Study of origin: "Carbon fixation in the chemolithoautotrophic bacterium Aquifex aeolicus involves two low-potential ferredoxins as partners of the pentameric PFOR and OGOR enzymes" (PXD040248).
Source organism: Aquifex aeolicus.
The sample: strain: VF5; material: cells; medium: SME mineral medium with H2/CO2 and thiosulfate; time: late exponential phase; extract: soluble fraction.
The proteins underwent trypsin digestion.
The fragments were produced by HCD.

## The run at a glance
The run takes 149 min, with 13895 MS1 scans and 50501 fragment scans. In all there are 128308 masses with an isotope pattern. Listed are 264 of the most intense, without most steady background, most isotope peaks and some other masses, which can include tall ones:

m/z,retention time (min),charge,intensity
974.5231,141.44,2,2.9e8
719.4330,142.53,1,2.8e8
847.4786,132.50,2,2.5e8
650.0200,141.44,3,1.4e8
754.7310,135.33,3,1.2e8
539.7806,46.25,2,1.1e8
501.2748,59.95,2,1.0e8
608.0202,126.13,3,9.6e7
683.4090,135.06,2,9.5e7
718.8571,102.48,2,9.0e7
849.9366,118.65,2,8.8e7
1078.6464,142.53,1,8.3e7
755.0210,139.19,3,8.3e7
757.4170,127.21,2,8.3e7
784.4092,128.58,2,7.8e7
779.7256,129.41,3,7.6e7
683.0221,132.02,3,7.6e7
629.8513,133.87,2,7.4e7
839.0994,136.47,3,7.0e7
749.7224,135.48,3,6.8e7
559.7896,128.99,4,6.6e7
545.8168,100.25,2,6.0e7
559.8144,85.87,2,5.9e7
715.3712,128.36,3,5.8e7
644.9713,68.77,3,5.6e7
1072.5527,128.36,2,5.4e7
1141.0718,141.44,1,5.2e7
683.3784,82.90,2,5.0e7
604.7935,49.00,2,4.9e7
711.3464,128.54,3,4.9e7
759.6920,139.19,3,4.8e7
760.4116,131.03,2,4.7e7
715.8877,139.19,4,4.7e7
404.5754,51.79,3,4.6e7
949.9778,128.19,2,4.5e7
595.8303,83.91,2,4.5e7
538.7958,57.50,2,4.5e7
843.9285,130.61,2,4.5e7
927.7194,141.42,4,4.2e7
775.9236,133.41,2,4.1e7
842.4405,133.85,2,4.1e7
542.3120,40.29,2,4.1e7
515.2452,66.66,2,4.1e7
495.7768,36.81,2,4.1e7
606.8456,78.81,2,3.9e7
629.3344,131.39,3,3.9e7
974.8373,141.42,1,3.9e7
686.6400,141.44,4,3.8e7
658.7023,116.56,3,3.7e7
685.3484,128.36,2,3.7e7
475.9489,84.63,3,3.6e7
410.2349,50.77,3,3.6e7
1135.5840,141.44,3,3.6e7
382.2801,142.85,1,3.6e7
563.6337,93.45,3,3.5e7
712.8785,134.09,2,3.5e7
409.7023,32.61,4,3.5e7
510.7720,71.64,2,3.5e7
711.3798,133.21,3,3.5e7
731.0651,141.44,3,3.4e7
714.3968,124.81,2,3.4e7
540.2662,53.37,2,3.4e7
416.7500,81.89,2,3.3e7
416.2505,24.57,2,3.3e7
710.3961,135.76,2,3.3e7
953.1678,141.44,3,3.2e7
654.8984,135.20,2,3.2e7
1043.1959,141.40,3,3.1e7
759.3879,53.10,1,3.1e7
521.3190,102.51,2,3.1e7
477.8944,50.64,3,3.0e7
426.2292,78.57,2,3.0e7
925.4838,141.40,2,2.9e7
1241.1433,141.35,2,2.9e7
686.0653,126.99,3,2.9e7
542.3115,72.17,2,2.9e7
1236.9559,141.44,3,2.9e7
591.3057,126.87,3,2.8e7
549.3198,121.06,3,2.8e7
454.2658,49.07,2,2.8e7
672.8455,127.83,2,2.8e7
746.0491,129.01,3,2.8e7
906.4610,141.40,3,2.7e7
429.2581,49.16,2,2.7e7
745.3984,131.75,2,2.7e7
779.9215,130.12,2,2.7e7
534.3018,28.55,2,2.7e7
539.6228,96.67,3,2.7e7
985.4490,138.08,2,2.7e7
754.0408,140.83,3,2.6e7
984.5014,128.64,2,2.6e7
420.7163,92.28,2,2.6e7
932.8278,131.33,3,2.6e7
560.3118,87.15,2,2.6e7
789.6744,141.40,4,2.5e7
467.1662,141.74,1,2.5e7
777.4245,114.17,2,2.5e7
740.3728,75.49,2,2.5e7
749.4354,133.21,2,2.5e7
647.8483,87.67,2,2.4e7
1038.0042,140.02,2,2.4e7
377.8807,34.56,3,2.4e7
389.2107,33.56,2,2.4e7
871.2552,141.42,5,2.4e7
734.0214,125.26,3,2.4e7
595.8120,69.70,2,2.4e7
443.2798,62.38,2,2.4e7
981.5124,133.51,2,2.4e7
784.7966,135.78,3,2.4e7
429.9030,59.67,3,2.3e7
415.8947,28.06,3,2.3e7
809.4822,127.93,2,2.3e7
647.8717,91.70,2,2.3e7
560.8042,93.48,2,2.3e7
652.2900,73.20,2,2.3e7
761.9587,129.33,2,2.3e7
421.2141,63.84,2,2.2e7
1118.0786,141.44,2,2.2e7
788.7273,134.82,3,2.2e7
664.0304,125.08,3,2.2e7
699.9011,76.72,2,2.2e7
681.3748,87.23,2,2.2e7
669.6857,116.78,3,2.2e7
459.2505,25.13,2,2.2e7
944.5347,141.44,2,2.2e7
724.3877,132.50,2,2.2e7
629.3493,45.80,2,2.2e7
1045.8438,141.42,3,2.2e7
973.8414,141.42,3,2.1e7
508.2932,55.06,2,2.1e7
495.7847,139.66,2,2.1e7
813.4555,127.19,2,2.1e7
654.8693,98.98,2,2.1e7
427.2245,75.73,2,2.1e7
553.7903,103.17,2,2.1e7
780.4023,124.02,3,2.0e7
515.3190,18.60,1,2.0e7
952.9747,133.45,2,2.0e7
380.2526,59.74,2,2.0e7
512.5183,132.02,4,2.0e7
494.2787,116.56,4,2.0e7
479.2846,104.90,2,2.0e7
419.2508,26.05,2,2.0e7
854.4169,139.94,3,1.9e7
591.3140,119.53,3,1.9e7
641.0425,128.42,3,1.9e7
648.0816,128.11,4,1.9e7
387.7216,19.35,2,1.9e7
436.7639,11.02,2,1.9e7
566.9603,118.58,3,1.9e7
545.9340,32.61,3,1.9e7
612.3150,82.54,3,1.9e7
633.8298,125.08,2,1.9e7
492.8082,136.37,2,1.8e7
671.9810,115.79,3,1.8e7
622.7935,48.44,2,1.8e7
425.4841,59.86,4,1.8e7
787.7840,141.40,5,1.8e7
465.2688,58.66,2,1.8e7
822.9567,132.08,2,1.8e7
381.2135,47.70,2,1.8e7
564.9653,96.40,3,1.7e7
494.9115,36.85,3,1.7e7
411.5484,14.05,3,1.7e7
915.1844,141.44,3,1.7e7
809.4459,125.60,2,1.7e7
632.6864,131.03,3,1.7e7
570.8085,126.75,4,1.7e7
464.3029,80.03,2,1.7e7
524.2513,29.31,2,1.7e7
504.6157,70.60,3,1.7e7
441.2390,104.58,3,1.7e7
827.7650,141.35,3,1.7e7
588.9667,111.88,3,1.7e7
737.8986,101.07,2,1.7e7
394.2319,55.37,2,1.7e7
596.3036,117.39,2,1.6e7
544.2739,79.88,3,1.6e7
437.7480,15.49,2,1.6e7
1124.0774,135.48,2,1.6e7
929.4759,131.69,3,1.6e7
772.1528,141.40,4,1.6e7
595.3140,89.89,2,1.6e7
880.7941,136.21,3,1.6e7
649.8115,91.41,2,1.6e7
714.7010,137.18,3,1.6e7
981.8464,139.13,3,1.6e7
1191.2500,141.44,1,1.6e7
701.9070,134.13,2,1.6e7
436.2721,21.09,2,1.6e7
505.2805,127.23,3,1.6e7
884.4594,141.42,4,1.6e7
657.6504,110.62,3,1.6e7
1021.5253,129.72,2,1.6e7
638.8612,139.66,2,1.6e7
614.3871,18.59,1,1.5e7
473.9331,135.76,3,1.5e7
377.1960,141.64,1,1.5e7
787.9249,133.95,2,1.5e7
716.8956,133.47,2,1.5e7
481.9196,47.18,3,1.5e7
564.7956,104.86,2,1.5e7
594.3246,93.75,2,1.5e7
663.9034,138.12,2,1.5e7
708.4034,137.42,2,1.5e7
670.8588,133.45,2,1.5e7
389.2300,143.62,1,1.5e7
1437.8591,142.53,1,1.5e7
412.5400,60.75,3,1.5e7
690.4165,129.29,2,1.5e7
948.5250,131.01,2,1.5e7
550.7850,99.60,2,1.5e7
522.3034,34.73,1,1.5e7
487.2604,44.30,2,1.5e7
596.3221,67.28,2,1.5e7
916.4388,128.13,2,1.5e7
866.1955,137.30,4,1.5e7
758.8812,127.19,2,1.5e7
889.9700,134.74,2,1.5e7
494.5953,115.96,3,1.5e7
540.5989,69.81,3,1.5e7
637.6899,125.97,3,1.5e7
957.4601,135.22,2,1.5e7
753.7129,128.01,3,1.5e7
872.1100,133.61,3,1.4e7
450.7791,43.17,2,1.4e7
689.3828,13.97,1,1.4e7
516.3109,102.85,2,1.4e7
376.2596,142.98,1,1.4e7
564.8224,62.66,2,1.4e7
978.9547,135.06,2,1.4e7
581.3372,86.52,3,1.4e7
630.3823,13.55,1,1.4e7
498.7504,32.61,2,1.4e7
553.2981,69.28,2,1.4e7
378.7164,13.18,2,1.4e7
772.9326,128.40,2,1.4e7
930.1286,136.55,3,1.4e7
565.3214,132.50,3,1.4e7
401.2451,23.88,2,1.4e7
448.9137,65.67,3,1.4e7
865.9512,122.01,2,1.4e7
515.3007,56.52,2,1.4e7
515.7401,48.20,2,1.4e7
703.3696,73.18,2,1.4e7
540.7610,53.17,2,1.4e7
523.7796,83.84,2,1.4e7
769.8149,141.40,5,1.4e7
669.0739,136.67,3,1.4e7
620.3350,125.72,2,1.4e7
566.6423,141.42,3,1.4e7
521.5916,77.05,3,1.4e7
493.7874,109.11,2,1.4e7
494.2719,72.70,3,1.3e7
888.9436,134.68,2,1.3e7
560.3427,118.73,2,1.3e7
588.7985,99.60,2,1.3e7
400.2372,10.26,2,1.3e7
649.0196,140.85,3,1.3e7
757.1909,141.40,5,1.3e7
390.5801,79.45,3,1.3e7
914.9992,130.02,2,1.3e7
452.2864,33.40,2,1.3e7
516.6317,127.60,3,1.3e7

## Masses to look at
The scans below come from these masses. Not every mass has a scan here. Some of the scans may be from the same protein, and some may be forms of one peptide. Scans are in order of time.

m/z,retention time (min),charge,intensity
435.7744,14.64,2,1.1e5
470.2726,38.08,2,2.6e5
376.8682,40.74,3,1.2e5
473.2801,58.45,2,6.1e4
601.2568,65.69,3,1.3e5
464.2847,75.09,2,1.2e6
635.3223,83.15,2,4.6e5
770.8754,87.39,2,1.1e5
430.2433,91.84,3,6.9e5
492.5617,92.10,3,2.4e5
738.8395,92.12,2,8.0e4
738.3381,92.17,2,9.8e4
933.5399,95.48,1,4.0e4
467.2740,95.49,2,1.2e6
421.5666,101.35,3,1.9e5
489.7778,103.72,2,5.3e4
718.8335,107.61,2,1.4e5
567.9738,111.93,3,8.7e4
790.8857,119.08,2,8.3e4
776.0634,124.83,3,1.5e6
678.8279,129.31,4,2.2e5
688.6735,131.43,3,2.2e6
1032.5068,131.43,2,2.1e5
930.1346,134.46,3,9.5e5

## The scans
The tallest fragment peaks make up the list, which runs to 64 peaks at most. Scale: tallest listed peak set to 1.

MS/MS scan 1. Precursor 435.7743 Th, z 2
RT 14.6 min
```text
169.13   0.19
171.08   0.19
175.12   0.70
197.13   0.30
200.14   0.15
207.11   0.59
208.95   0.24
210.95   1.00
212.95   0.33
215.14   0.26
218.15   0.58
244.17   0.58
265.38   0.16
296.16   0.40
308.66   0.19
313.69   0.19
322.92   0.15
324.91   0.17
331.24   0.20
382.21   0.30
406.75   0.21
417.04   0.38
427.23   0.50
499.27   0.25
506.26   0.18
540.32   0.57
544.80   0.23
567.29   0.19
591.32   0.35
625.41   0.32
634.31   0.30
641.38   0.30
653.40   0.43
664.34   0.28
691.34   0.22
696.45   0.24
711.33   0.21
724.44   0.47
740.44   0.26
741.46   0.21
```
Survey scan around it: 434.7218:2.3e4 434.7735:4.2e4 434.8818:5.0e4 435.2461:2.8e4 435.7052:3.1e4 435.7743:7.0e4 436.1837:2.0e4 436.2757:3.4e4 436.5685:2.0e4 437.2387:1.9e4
Annotation: no ion series assigned
Possible sequences: no reliable match

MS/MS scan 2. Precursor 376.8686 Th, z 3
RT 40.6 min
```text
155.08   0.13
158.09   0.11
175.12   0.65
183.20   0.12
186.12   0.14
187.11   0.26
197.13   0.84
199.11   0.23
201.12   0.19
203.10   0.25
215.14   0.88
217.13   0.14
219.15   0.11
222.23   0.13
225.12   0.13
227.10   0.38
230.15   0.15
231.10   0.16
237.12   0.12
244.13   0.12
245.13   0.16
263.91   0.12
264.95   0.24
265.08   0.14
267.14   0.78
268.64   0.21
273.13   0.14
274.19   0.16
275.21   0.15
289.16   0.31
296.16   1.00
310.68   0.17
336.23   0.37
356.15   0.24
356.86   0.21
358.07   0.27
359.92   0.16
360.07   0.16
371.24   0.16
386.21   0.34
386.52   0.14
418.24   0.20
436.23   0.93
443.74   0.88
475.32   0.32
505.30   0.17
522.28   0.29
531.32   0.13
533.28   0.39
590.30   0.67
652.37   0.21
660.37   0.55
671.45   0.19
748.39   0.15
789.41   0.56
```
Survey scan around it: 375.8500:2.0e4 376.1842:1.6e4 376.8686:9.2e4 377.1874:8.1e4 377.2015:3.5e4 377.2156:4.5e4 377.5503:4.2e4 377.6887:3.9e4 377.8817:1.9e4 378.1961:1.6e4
Annotation: y1-17 158.09; y1 175.12; a2 215.14; b2-18 225.12; y7(3+) 296.16; PEE internal 356.15; y6-18(2+) 386.21; y3 418.24; y7(2+) 443.74; y4 531.32; y5 660.37; y6 789.41
Possible sequences:
* EIPEEIKDR: 99%
Source protein: biotin--[biotin carboxyl-carrier protein] ligase (birA, O66837)

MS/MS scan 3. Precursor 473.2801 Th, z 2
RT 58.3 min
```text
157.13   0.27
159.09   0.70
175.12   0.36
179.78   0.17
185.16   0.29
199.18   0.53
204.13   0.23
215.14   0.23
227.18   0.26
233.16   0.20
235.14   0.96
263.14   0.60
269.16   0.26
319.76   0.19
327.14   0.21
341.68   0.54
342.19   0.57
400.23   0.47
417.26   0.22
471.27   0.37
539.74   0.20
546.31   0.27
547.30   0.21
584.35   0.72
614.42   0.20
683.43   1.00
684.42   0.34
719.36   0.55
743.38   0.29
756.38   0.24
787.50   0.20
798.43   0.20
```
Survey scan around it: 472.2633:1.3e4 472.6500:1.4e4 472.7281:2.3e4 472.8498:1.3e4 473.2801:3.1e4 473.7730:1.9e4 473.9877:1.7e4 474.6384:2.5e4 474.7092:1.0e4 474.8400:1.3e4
Annotation: y1 175.12; a2 235.14; b2 263.14; y4 400.23; y5 471.27; y6 584.35
Possible sequences:
* YVVIAPGAR: 99%
Source protein: ADP-heptose:LPS heptosyltransferase (rfaC1, O67498)

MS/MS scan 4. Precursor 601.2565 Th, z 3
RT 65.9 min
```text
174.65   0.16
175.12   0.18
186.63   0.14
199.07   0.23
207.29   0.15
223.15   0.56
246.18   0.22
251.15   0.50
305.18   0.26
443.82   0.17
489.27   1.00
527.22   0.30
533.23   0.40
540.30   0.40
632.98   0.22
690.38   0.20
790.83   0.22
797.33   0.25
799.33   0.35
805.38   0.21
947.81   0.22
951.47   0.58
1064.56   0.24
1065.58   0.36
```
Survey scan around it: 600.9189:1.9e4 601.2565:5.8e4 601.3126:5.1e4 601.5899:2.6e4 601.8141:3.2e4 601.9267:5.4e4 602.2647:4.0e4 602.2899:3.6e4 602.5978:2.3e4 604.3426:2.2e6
Annotation: no ion series assigned
Possible sequences: unassigned

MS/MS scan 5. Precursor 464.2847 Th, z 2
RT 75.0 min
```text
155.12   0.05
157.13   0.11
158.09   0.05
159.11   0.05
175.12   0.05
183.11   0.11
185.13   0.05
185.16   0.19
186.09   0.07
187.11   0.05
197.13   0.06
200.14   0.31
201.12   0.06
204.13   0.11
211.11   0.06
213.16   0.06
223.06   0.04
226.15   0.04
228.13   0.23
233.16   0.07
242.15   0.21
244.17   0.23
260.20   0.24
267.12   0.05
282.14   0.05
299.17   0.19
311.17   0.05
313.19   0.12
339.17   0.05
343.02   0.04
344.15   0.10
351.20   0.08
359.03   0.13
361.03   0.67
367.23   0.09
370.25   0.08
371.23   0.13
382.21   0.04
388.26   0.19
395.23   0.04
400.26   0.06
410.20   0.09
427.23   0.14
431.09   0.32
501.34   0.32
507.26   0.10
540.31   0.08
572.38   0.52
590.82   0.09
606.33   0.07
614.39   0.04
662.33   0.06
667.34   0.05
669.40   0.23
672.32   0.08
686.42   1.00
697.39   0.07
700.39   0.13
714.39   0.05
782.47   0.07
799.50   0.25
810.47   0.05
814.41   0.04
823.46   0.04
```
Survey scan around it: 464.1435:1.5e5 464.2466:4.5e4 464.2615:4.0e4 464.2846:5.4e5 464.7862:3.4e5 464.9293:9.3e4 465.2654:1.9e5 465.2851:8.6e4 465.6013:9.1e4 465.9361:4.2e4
Annotation: AL-28 internal 157.13; NA-28 internal 158.09; AL internal 185.13; NA internal 186.09; LN-28 internal 200.14; LN internal 228.13; b3 242.15; y2 260.20; ALN internal 299.17; ALQ internal 313.19; b4-17 339.17; y3-18 370.25; y3-17 371.23; y3 388.26; y7(2+) 400.26; b5-17 410.20; b5 427.23; y4 501.34; b6 540.31; y5 572.38; y6-17 669.40; y6 686.42; y7-17 782.47; y7 799.50
Possible sequences:
* GALNALQLK: 99%
Source protein: DUF72 domain-containing protein (aq_1408, O67407)

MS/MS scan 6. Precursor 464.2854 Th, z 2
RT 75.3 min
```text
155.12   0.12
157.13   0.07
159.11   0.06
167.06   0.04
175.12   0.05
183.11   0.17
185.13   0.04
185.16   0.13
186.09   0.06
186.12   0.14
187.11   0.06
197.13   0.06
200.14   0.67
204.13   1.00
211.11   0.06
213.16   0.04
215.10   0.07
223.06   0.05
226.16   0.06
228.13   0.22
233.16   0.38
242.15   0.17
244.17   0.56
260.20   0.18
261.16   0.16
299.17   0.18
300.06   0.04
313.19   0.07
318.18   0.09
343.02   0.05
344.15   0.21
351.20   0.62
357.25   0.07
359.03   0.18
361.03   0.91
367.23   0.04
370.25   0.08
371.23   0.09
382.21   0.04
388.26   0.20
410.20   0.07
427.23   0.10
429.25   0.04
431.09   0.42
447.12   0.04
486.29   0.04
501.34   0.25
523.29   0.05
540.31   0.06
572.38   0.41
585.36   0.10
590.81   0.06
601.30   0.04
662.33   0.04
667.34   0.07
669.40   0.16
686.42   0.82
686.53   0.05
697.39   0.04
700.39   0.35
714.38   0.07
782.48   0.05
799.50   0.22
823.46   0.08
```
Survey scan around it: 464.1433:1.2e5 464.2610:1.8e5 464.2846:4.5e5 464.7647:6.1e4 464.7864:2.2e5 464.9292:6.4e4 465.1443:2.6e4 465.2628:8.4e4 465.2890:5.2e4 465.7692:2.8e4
Same precursor as scan 5 and at about the same time. Recurring here: that scan's b5, b6, y2, y3, y4, y5, y6 and y7.
Annotation: b3 242.15; y2 260.20; ALN internal 299.17; ALQ internal 313.19; y3-18 370.25; y3-17 371.23; y3 388.26; b5-17 410.20; b5 427.23; y4 501.34; b6-17 523.29; b6 540.31; y5 572.38; y6-17 669.40; y6 686.42; y7-17 782.48; y7 799.50
Possible sequences:
* GALNALQLK: 99%
Source protein: DUF72 domain-containing protein (aq_1408, O67407)

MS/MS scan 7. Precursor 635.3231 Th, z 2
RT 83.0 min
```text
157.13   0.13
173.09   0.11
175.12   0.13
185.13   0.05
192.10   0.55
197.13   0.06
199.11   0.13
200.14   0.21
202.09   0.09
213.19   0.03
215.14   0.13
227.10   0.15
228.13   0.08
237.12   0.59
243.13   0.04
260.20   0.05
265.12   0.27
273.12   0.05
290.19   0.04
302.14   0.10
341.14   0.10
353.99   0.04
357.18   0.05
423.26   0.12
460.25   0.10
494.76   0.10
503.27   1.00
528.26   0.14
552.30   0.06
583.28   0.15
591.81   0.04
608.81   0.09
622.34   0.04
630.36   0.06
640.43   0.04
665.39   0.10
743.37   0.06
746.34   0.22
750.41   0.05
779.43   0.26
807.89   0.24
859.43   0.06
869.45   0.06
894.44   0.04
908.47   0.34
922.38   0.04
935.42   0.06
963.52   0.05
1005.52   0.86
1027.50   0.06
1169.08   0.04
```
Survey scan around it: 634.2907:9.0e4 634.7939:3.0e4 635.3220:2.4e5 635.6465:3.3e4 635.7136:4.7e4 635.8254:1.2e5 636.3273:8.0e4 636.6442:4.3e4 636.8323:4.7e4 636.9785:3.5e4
Annotation: TP internal 199.11; NL-28 internal 200.14; LE-28 internal 215.14; PE internal 227.10; NL internal 228.13; a2 237.12; LE internal 243.13; y2 260.20; b2 265.12; PEN internal 341.14; ENL internal 357.18; y3 423.26; y8-17(2+) 494.76; y8(2+) 503.27; y4 552.30; PENLE internal 583.28; y5 665.39; PENLEY internal 746.34; y6 779.43; y7 908.47; y8 1005.52
Possible sequences:
* YTPENLEYIK: 99%
Source protein: DUF72 domain-containing protein (aq_1408, O67407)

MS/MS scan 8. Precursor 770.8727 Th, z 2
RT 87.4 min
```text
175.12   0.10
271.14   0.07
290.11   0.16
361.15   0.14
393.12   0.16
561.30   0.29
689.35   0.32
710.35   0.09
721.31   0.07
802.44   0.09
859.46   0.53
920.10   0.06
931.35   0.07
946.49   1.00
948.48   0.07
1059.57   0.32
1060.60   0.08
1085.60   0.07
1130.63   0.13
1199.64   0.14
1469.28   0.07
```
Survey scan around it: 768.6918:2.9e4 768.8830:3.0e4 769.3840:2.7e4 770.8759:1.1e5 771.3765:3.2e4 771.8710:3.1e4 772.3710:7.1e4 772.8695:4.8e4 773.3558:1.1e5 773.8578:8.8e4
Annotation: no ion series assigned
Possible sequences: no reliable match

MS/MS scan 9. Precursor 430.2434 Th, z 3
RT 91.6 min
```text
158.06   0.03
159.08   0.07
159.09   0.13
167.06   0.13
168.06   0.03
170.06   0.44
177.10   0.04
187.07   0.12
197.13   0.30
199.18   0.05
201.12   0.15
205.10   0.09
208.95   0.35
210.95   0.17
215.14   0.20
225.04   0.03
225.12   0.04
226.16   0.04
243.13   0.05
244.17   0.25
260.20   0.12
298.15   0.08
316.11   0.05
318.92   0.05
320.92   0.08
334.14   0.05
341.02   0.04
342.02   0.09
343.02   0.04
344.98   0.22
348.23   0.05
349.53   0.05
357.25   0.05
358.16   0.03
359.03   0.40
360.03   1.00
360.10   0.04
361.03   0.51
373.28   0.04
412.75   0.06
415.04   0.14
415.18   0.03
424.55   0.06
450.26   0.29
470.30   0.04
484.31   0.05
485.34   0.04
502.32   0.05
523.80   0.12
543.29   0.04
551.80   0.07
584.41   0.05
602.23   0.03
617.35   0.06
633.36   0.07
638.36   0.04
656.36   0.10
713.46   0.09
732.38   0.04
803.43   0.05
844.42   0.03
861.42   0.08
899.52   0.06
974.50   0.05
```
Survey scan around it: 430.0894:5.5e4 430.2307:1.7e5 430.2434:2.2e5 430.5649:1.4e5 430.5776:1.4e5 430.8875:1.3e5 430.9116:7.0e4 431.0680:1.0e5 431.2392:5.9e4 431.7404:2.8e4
Annotation: a2 215.14; b2-18 225.12; y2-18 226.16; b2 243.13; y2 244.17; y6-18(2+) 348.23; y9(3+) 349.53; y3 357.25; y7-18(2+) 412.75; y8(2+) 450.26; y4 485.34; y9(2+) 523.80; y5 584.41; y6 713.46; y8 899.52
Possible sequences:
* ELFGEEVKIPK: 99%
Source protein: DUF72 domain-containing protein (aq_1408, O67407)
Another precursor seems to contribute: WKLEDDEIIK (3+, m/z 430.23): y2 260.20; y3 373.28; y4 502.32; y5 617.35; y6 732.38; y7 861.42; y8 974.50

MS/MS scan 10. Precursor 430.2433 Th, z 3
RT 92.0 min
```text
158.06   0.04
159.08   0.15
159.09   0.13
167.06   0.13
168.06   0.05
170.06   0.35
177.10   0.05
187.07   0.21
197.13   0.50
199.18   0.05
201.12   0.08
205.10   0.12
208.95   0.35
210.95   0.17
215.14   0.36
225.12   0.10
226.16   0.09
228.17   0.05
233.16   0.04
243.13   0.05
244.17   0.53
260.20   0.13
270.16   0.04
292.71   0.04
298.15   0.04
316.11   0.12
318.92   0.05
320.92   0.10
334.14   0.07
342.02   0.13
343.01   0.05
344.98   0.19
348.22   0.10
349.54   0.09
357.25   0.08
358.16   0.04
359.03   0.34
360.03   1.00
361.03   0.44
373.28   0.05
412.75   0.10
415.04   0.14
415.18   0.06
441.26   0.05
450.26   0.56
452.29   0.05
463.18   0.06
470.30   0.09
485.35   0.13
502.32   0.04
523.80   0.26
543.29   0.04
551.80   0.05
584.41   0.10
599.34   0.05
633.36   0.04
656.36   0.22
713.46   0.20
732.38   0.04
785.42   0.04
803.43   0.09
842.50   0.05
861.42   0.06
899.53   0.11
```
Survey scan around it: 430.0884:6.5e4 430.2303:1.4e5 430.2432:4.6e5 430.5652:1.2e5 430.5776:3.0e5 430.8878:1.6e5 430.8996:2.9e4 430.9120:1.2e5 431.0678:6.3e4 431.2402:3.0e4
The same precursor as scan 9 and at about the same time. Shared peaks include that scan's y3, y4, y5, y6, y8, y8(2+), y9(2+) and y9(3+).
Annotation: a2 215.14; b2-18 225.12; y2-18 226.16; b2 243.13; y2 244.17; y5(2+) 292.71; GEE internal 316.11; FGE internal 334.14; y6-18(2+) 348.22; y9(3+) 349.54; y3 357.25; EEV internal 358.16; y7-18(2+) 412.75; GEEV internal 415.18; y8-18(2+) 441.26; y8(2+) 450.26; FGEE internal 463.18; EVKI internal 470.30; y4 485.35; y9(2+) 523.80; y5 584.41; y6 713.46; y7 842.50; y8 899.53
Possible sequences:
* ELFGEEVKIPK: 99%
Source protein: DUF72 domain-containing protein (aq_1408, O67407)
Another precursor seems to contribute: WKLEDDEIIK (3+, m/z 430.23): y2 260.20; y3 373.28; y4 502.32; y6 732.38; y7 861.42

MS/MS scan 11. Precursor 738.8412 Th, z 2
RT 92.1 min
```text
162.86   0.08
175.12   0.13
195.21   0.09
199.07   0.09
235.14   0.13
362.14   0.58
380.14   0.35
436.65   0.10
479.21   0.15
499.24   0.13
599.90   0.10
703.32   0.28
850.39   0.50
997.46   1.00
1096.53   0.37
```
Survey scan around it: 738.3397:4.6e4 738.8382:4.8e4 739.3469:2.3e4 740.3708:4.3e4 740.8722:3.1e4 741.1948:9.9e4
Annotation: y1 175.12; b2-18 199.07; b3-18 362.14; b3 380.14; b4 479.21; y7(2+) 499.24; y5 703.32; y6 850.39; y7 997.46; y8 1096.53
Possible sequences:
* DTYVFFNNHYR as its M+1 isotope: 99%
Source protein: DUF72 domain-containing protein (aq_1408, O67407)

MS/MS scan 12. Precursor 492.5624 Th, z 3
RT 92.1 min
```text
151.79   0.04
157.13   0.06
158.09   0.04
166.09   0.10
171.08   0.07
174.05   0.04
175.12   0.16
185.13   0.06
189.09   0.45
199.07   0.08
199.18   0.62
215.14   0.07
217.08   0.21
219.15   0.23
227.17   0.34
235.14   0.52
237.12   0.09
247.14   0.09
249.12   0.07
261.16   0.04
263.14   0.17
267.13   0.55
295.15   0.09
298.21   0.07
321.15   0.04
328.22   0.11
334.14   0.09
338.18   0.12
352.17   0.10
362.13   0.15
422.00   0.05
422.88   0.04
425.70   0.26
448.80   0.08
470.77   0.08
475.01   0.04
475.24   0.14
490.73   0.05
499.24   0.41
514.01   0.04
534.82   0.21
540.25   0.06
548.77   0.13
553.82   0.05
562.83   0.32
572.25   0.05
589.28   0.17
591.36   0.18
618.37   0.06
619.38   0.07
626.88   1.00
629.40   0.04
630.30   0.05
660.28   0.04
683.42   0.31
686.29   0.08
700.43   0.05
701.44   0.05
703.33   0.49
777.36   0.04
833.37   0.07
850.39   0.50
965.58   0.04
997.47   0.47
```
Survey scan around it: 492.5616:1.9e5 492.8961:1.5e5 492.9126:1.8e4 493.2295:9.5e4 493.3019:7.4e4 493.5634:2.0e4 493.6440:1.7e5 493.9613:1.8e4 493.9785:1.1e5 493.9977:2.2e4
Annotation: y1-17 158.09; y1 175.12; a2 189.09; b2-18 199.07; b2 217.08; VF-28 internal 219.15; YV-28 internal 235.14; VF internal 247.14; YV internal 263.14; y4(2+) 295.15; y2 338.18; y5(2+) 352.17; b3-18 362.13; y6(2+) 425.70; y3 475.24; y7-17(2+) 490.73; y7(2+) 499.24; y8(2+) 548.77; y4-17 572.25; y4 589.28; y9(2+) 630.30; y5-17 686.29; y5 703.33; y6-17 833.37; y6 850.39; y7 997.47
Possible sequences:
* DTYVFFNNHYR: 99%
Source protein: DUF72 domain-containing protein (aq_1408, O67407)

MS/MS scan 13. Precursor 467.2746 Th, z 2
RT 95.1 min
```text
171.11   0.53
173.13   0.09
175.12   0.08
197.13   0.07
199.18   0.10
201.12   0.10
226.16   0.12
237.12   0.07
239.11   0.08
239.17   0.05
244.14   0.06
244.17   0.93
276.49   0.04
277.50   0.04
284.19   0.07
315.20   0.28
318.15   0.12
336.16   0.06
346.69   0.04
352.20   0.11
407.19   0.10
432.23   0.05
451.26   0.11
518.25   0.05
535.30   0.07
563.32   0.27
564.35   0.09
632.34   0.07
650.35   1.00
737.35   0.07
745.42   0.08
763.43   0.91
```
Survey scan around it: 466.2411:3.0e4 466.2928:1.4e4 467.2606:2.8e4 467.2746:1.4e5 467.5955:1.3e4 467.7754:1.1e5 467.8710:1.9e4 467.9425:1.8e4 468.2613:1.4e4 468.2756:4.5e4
Annotation: b2 171.11; LS-28 internal 173.13; LS internal 201.12; y2-18 226.16; y2 244.17; b3 284.19; y3 315.20; STFA internal 407.19; y5 563.32; y6-18 632.34; y6 650.35; y7-18 745.42; y7 763.43
Possible sequences:
* GLLSTFAPK: 99%
Source protein: DUF72 domain-containing protein (aq_1408, O67407)
Another precursor seems to contribute: THLVIVSDNVFR (3+, m/z 467.26): y1 175.12; b2 239.11; b3 352.20; b4 451.26; y4 535.30; b5 564.35

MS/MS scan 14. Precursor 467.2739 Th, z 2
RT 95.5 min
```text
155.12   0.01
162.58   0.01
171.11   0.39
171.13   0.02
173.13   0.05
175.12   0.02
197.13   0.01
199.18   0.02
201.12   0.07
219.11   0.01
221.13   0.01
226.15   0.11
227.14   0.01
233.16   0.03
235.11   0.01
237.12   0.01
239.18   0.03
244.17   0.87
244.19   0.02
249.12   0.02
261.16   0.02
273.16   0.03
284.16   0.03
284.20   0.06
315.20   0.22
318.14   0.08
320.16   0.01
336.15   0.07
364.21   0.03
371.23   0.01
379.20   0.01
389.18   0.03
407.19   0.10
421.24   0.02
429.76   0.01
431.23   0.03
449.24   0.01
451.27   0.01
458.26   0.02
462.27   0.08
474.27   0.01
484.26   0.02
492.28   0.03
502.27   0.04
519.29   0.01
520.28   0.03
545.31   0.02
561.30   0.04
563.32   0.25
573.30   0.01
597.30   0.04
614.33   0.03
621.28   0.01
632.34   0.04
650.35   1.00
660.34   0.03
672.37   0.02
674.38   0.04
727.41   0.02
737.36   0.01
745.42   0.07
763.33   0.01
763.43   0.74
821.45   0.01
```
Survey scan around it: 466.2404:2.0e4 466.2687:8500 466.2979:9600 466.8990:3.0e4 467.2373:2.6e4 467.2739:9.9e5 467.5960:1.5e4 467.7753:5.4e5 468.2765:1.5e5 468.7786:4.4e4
Same precursor as scan 13 and at about the same time. Shared peaks include scan 13's b2, b3, y2, y3, y5, y6 and y7.
Annotation: b2 171.11; LS-28 internal 173.13; LS internal 201.12; FA internal 219.11; TF-28 internal 221.13; y2-18 226.15; y2-17 227.14; y2 244.17; TF internal 249.12; y5-18(2+) 273.16; b3 284.20; y3 315.20; STF-18 internal 318.14; TFA internal 320.16; STF internal 336.15; b4 371.23; STFA internal 407.19; y8-18(2+) 429.76; LSTF internal 449.24; precursor-18(2+) 458.26; y4 462.27; y5-18 545.31; y5 563.32; y6-18 632.34; y6 650.35; b7-18 672.37; y7-18 745.42; y7 763.43
Possible sequences:
* GLLSTFAPK: 99%
Source protein: DUF72 domain-containing protein (aq_1408, O67407)

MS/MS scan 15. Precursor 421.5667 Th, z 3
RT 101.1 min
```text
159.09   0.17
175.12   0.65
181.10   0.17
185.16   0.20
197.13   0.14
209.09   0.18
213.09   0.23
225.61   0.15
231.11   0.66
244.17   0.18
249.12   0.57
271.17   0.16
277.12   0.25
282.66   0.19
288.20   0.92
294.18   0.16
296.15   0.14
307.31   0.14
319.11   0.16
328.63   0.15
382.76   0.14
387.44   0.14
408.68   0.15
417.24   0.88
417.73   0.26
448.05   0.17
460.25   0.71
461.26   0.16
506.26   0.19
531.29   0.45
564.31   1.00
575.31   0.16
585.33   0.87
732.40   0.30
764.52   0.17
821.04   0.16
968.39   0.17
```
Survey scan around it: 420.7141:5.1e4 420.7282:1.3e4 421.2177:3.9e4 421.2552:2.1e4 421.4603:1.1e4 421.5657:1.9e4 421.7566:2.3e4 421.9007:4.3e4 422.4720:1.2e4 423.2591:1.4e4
Annotation: y1 175.12; y4 460.25; y5 531.29; b5 585.33; b6 732.40
Possible sequences:
* RLSLDFAGIDR: 90%
Source protein: DUF72 domain-containing protein (aq_1408, O67407)

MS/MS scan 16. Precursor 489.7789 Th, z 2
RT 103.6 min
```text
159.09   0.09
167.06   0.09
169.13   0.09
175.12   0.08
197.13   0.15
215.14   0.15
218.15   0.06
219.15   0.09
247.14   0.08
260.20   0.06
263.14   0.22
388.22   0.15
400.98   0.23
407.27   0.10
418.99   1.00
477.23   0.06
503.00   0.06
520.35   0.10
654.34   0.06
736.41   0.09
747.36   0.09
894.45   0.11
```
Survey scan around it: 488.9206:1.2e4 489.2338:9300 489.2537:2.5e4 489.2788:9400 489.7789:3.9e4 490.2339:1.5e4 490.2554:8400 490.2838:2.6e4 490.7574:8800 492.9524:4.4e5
Annotation: a2 215.14; y2 260.20; y3 407.27; y4 520.35; y6 736.41
Possible sequences:
* ELSELFIK: 98%
Source protein: ADP-heptose:LPS heptosyltransferase (rfaC1, O67498)

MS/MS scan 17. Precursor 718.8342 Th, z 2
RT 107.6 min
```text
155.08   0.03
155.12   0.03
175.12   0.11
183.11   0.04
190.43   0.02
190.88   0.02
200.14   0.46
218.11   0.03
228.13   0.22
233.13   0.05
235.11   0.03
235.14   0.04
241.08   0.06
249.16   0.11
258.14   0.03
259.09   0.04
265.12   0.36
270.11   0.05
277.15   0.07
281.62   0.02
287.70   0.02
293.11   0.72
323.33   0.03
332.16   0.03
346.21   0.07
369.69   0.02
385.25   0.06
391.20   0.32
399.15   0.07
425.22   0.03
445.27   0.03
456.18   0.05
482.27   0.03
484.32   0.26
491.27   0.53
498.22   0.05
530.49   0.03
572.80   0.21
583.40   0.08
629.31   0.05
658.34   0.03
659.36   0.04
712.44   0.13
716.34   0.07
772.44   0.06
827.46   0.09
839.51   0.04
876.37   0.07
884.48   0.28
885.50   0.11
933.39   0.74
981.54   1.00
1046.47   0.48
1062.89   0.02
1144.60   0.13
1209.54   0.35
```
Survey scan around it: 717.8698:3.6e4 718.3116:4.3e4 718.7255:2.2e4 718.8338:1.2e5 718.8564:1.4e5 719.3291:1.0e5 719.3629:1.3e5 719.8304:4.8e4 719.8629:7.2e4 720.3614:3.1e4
Annotation: y1 175.12; a2 200.14; b2 228.13; b3 391.20; y3 425.22; y5 629.31; y6 716.34; y7 876.37; y8 933.39; y9 1046.47; y10 1209.54
Possible sequences:
* NLYIGC(+57.02)SGFSYR: 99%
Source protein: DUF72 domain-containing protein (aq_1408, O67407)
Another precursor seems to contribute: YEYPGDEVPVIR (2+, m/z 718.86): b2 293.11; b3 456.18; y4 484.32; y5 583.40; y6 712.44; y7 827.46; y8 884.48; y9 981.54; y10 1144.60

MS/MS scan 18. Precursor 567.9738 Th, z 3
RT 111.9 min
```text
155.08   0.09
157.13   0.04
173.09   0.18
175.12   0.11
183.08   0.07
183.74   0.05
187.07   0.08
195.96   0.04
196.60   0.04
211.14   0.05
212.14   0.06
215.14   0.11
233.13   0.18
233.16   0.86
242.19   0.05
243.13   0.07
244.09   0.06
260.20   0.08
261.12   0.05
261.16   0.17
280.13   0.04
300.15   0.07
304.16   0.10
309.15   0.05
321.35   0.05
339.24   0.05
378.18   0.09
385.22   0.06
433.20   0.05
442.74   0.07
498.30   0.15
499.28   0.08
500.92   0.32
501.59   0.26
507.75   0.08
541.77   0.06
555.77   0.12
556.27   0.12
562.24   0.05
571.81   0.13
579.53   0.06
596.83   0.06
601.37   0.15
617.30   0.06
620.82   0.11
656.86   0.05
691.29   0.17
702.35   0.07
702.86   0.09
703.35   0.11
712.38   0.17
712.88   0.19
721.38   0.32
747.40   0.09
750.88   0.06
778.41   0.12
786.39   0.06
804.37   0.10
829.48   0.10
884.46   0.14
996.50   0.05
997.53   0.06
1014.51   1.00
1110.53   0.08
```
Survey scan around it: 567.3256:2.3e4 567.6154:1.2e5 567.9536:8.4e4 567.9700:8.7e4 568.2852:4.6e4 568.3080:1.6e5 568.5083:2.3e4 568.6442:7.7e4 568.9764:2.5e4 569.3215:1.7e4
Annotation: y1 175.12; EG internal 187.07; PL internal 211.14; IE-28 internal 215.14; a2 233.16; IK internal 242.19; IE internal 243.13; b2 261.16; IEG internal 300.15; y2 304.16; IKP internal 339.24; y3 433.20; y8(2+) 507.75; y4 562.24; y9(2+) 571.81; y11(2+) 656.86; y5 691.29; y12-18(2+) 712.38; y12-18(2+) 13C 712.88; y12(2+) 721.38; y6 804.37; y8-18 996.50; y8 1014.51
Possible sequences:
* FIEGIKPLLEEEER: 99%
Source protein: DUF72 domain-containing protein (aq_1408, O67407)

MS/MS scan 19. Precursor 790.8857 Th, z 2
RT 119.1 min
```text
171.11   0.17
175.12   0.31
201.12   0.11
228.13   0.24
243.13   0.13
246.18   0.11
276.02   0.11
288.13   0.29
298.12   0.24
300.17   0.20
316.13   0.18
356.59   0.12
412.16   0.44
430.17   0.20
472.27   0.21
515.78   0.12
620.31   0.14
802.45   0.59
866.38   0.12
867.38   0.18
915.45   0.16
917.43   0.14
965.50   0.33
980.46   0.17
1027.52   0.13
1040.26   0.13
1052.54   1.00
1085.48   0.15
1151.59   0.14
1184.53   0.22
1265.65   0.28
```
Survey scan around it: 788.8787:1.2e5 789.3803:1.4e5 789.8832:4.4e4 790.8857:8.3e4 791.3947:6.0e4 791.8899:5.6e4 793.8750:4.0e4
Annotation: VA internal 171.11; y1 175.12; a2 288.13; b2-18 298.12; b2 316.13; b3-18 412.16; b3 430.17; y8 802.45; y9 965.50; y10 1052.54; y11 1151.59; y12 1265.65
Possible sequences:
* EWNVSYGTALVADR: 90%
Source protein: biotin--[biotin carboxyl-carrier protein] ligase (birA, O66837)

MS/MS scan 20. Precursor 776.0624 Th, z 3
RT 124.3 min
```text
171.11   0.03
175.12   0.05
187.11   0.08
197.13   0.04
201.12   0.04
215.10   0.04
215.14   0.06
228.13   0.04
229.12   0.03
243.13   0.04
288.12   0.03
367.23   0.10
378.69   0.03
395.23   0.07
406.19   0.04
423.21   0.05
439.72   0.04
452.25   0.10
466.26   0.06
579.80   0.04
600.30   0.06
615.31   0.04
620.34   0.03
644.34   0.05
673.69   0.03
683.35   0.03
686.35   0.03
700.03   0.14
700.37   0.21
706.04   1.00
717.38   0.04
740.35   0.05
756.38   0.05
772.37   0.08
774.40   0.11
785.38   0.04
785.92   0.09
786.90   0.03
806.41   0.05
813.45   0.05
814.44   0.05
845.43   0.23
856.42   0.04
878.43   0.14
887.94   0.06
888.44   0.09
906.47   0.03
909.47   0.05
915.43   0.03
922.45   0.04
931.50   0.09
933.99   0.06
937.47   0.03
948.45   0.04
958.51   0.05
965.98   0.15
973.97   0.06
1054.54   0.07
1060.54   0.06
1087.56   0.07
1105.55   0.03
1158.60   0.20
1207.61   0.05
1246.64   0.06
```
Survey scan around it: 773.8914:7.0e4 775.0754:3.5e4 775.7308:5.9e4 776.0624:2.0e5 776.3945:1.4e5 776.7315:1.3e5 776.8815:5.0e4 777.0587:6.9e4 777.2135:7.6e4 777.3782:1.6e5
Annotation: no ion series assigned
Possible sequences: none found

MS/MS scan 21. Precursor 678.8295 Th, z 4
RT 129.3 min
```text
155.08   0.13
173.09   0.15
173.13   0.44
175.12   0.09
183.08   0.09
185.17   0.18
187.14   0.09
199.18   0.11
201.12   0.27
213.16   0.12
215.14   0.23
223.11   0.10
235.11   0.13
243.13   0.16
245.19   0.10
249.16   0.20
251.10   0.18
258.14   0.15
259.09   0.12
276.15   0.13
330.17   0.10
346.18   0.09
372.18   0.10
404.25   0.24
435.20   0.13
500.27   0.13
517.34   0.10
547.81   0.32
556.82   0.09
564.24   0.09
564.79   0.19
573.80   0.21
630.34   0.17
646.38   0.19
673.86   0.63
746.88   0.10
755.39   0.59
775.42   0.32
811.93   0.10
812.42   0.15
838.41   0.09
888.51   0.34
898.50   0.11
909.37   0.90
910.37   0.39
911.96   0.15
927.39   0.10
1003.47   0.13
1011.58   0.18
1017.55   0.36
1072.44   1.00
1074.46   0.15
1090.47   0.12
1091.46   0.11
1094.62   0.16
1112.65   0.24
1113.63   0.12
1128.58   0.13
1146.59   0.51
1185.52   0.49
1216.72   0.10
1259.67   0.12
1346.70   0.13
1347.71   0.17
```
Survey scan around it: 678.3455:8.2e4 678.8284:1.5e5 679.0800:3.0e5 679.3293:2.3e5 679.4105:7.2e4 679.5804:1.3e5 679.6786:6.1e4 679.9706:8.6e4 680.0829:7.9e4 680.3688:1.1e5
Annotation: a2 173.09; SI-28 internal 173.13; b2-18 183.08; SI internal 201.12; IE-28 internal 215.14; YS-28 internal 223.11; AY internal 235.11; IE internal 243.13; YS internal 251.10; y2-18 258.14; EE internal 259.09; y2 276.15; SIE internal 330.17; IEE internal 372.18; y3 404.25; RYD internal 435.20; y8-18(2+) 500.27; y4 517.34; ERYD internal 564.24; y9-18(2+) 564.79; y9(2+) 573.80; y10(2+) 630.34; y5 646.38; y11(2+) 673.86; y12-17(2+) 746.88; y12(2+) 755.39; y6 775.42; y13(2+) 811.93; y7 888.51; b7-18 909.37; b7-17 910.37; b7 927.39; y8 1017.55; b8-18 1072.44; y9-18 1128.58; y9 1146.59; b9-18 1185.52; y10 1259.67; y11 1346.70; y11 13C 1347.71
Possible sequences:
* EAYERYDYLYSIEELEEIKEK: 99%
Source protein: DUF72 domain-containing protein (aq_1408, O67407)

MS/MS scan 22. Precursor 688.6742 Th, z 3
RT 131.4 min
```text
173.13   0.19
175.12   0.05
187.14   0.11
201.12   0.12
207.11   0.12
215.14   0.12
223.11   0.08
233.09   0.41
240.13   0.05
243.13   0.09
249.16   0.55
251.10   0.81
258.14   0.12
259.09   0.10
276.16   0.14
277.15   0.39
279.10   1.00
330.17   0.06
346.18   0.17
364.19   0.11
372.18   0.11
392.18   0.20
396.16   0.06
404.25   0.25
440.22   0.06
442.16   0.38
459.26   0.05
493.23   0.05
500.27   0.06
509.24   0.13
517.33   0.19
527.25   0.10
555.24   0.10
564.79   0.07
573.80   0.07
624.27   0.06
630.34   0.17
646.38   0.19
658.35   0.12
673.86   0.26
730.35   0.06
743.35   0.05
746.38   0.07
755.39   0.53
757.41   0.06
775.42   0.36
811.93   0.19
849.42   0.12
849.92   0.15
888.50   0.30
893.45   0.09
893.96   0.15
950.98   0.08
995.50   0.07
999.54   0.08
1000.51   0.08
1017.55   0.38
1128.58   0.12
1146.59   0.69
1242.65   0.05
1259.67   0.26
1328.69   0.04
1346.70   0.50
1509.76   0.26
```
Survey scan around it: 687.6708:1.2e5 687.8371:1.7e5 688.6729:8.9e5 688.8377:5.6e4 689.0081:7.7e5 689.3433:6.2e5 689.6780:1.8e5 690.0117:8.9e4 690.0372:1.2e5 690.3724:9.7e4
Against scan 21, the neutral mass is about 648.29 Da lighter. Recurring here: that scan's y9, y9(2+), y10, y10(2+), y11, y11(2+), y12(2+) and y13(2+). Shifted by that mass: that scan's b7 to 279.10 (b2 here).
Annotation: SI-28 internal 173.13; SI internal 201.12; IE-28 internal 215.14; IE internal 243.13; YL-28 internal 249.16; a2 251.10; y2-18 258.14; EE internal 259.09; y2 276.16; YL internal 277.15; b2 279.10; SIE internal 330.17; LYS-18 internal 346.18; LYS internal 364.19; IEE internal 372.18; DYL internal 392.18; y3 404.25; YLY internal 440.22; b3 442.16; YSIE internal 493.23; y8-18(2+) 500.27; y4 517.33; a4 527.25; b4 555.24; y9-18(2+) 564.79; y9(2+) 573.80; y10(2+) 630.34; y5 646.38; y11(2+) 673.86; y12-18(2+) 746.38; y12(2+) 755.39; y6-18 757.41; y6 775.42; y13(2+) 811.93; y7 888.50; y14(2+) 893.45; y14(2+) 13C 893.96; y15(2+) 950.98; y8-18 999.54; y8 1017.55; y9-18 1128.58; y9 1146.59; y10-17 1242.65; y10 1259.67; y11-18 1328.69; y11 1346.70; y12 1509.76
Possible sequences:
* YDYLYSIEELEEIKEK: 99%
Source protein: DUF72 domain-containing protein (aq_1408, O67407)

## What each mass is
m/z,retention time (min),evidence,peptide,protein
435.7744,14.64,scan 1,unassigned,-
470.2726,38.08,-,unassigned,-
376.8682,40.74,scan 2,EIPEEIKDR,birA
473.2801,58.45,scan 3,YVVIAPGAR,rfaC1
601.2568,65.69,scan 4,unassigned,-
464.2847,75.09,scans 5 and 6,GALNALQLK,DUF72 domain-containing protein (O67407)
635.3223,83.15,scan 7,YTPENLEYIK,DUF72 domain-containing protein (O67407)
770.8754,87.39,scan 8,unassigned,-
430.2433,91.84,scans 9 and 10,ELFGEEVKIPK,DUF72 domain-containing protein (O67407)
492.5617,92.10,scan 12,DTYVFFNNHYR,DUF72 domain-containing protein (O67407)
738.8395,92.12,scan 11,DTYVFFNNHYR as its M+1 isotope,DUF72 domain-containing protein (O67407)
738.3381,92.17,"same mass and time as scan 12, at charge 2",DTYVFFNNHYR,DUF72 domain-containing protein (O67407)
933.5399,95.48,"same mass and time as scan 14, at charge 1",GLLSTFAPK,DUF72 domain-containing protein (O67407)
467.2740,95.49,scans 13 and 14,GLLSTFAPK,DUF72 domain-containing protein (O67407)
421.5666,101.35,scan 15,RLSLDFAGIDR,DUF72 domain-containing protein (O67407)
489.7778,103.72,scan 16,ELSELFIK,rfaC1
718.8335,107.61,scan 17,NLYIGC(+57.02)SGFSYR,DUF72 domain-containing protein (O67407)
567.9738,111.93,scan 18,FIEGIKPLLEEEER,DUF72 domain-containing protein (O67407)
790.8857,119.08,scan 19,EWNVSYGTALVADR,birA
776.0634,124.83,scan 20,unassigned,-
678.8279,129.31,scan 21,EAYERYDYLYSIEELEEIKEK,DUF72 domain-containing protein (O67407)
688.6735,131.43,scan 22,YDYLYSIEELEEIKEK,DUF72 domain-containing protein (O67407)
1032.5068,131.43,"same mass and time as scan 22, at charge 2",YDYLYSIEELEEIKEK,DUF72 domain-containing protein (O67407)
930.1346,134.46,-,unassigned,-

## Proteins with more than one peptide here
- Scans 2 and 19: 2 peptides of biotin--[biotin carboxyl-carrier protein] ligase (birA, O66837). These scans cover residues 20-33 and 128-136 of its 233 residues.
- Scans 3 and 16: 2 peptides of ADP-heptose:LPS heptosyltransferase (rfaC1, O67498). These scans cover residues 157-165 and 176-183 of its 312 residues.
- Scans 5, 6, 7, 9, 10, 11, 12, 13, 14, 15, 17, 18, 21 and 22: 10 peptides of DUF72 domain-containing protein (aq_1408, O67407). These scans cover residues 6-17, 93-106, 120-140, 206-226, 235-245 and 248-276 of its 279 residues.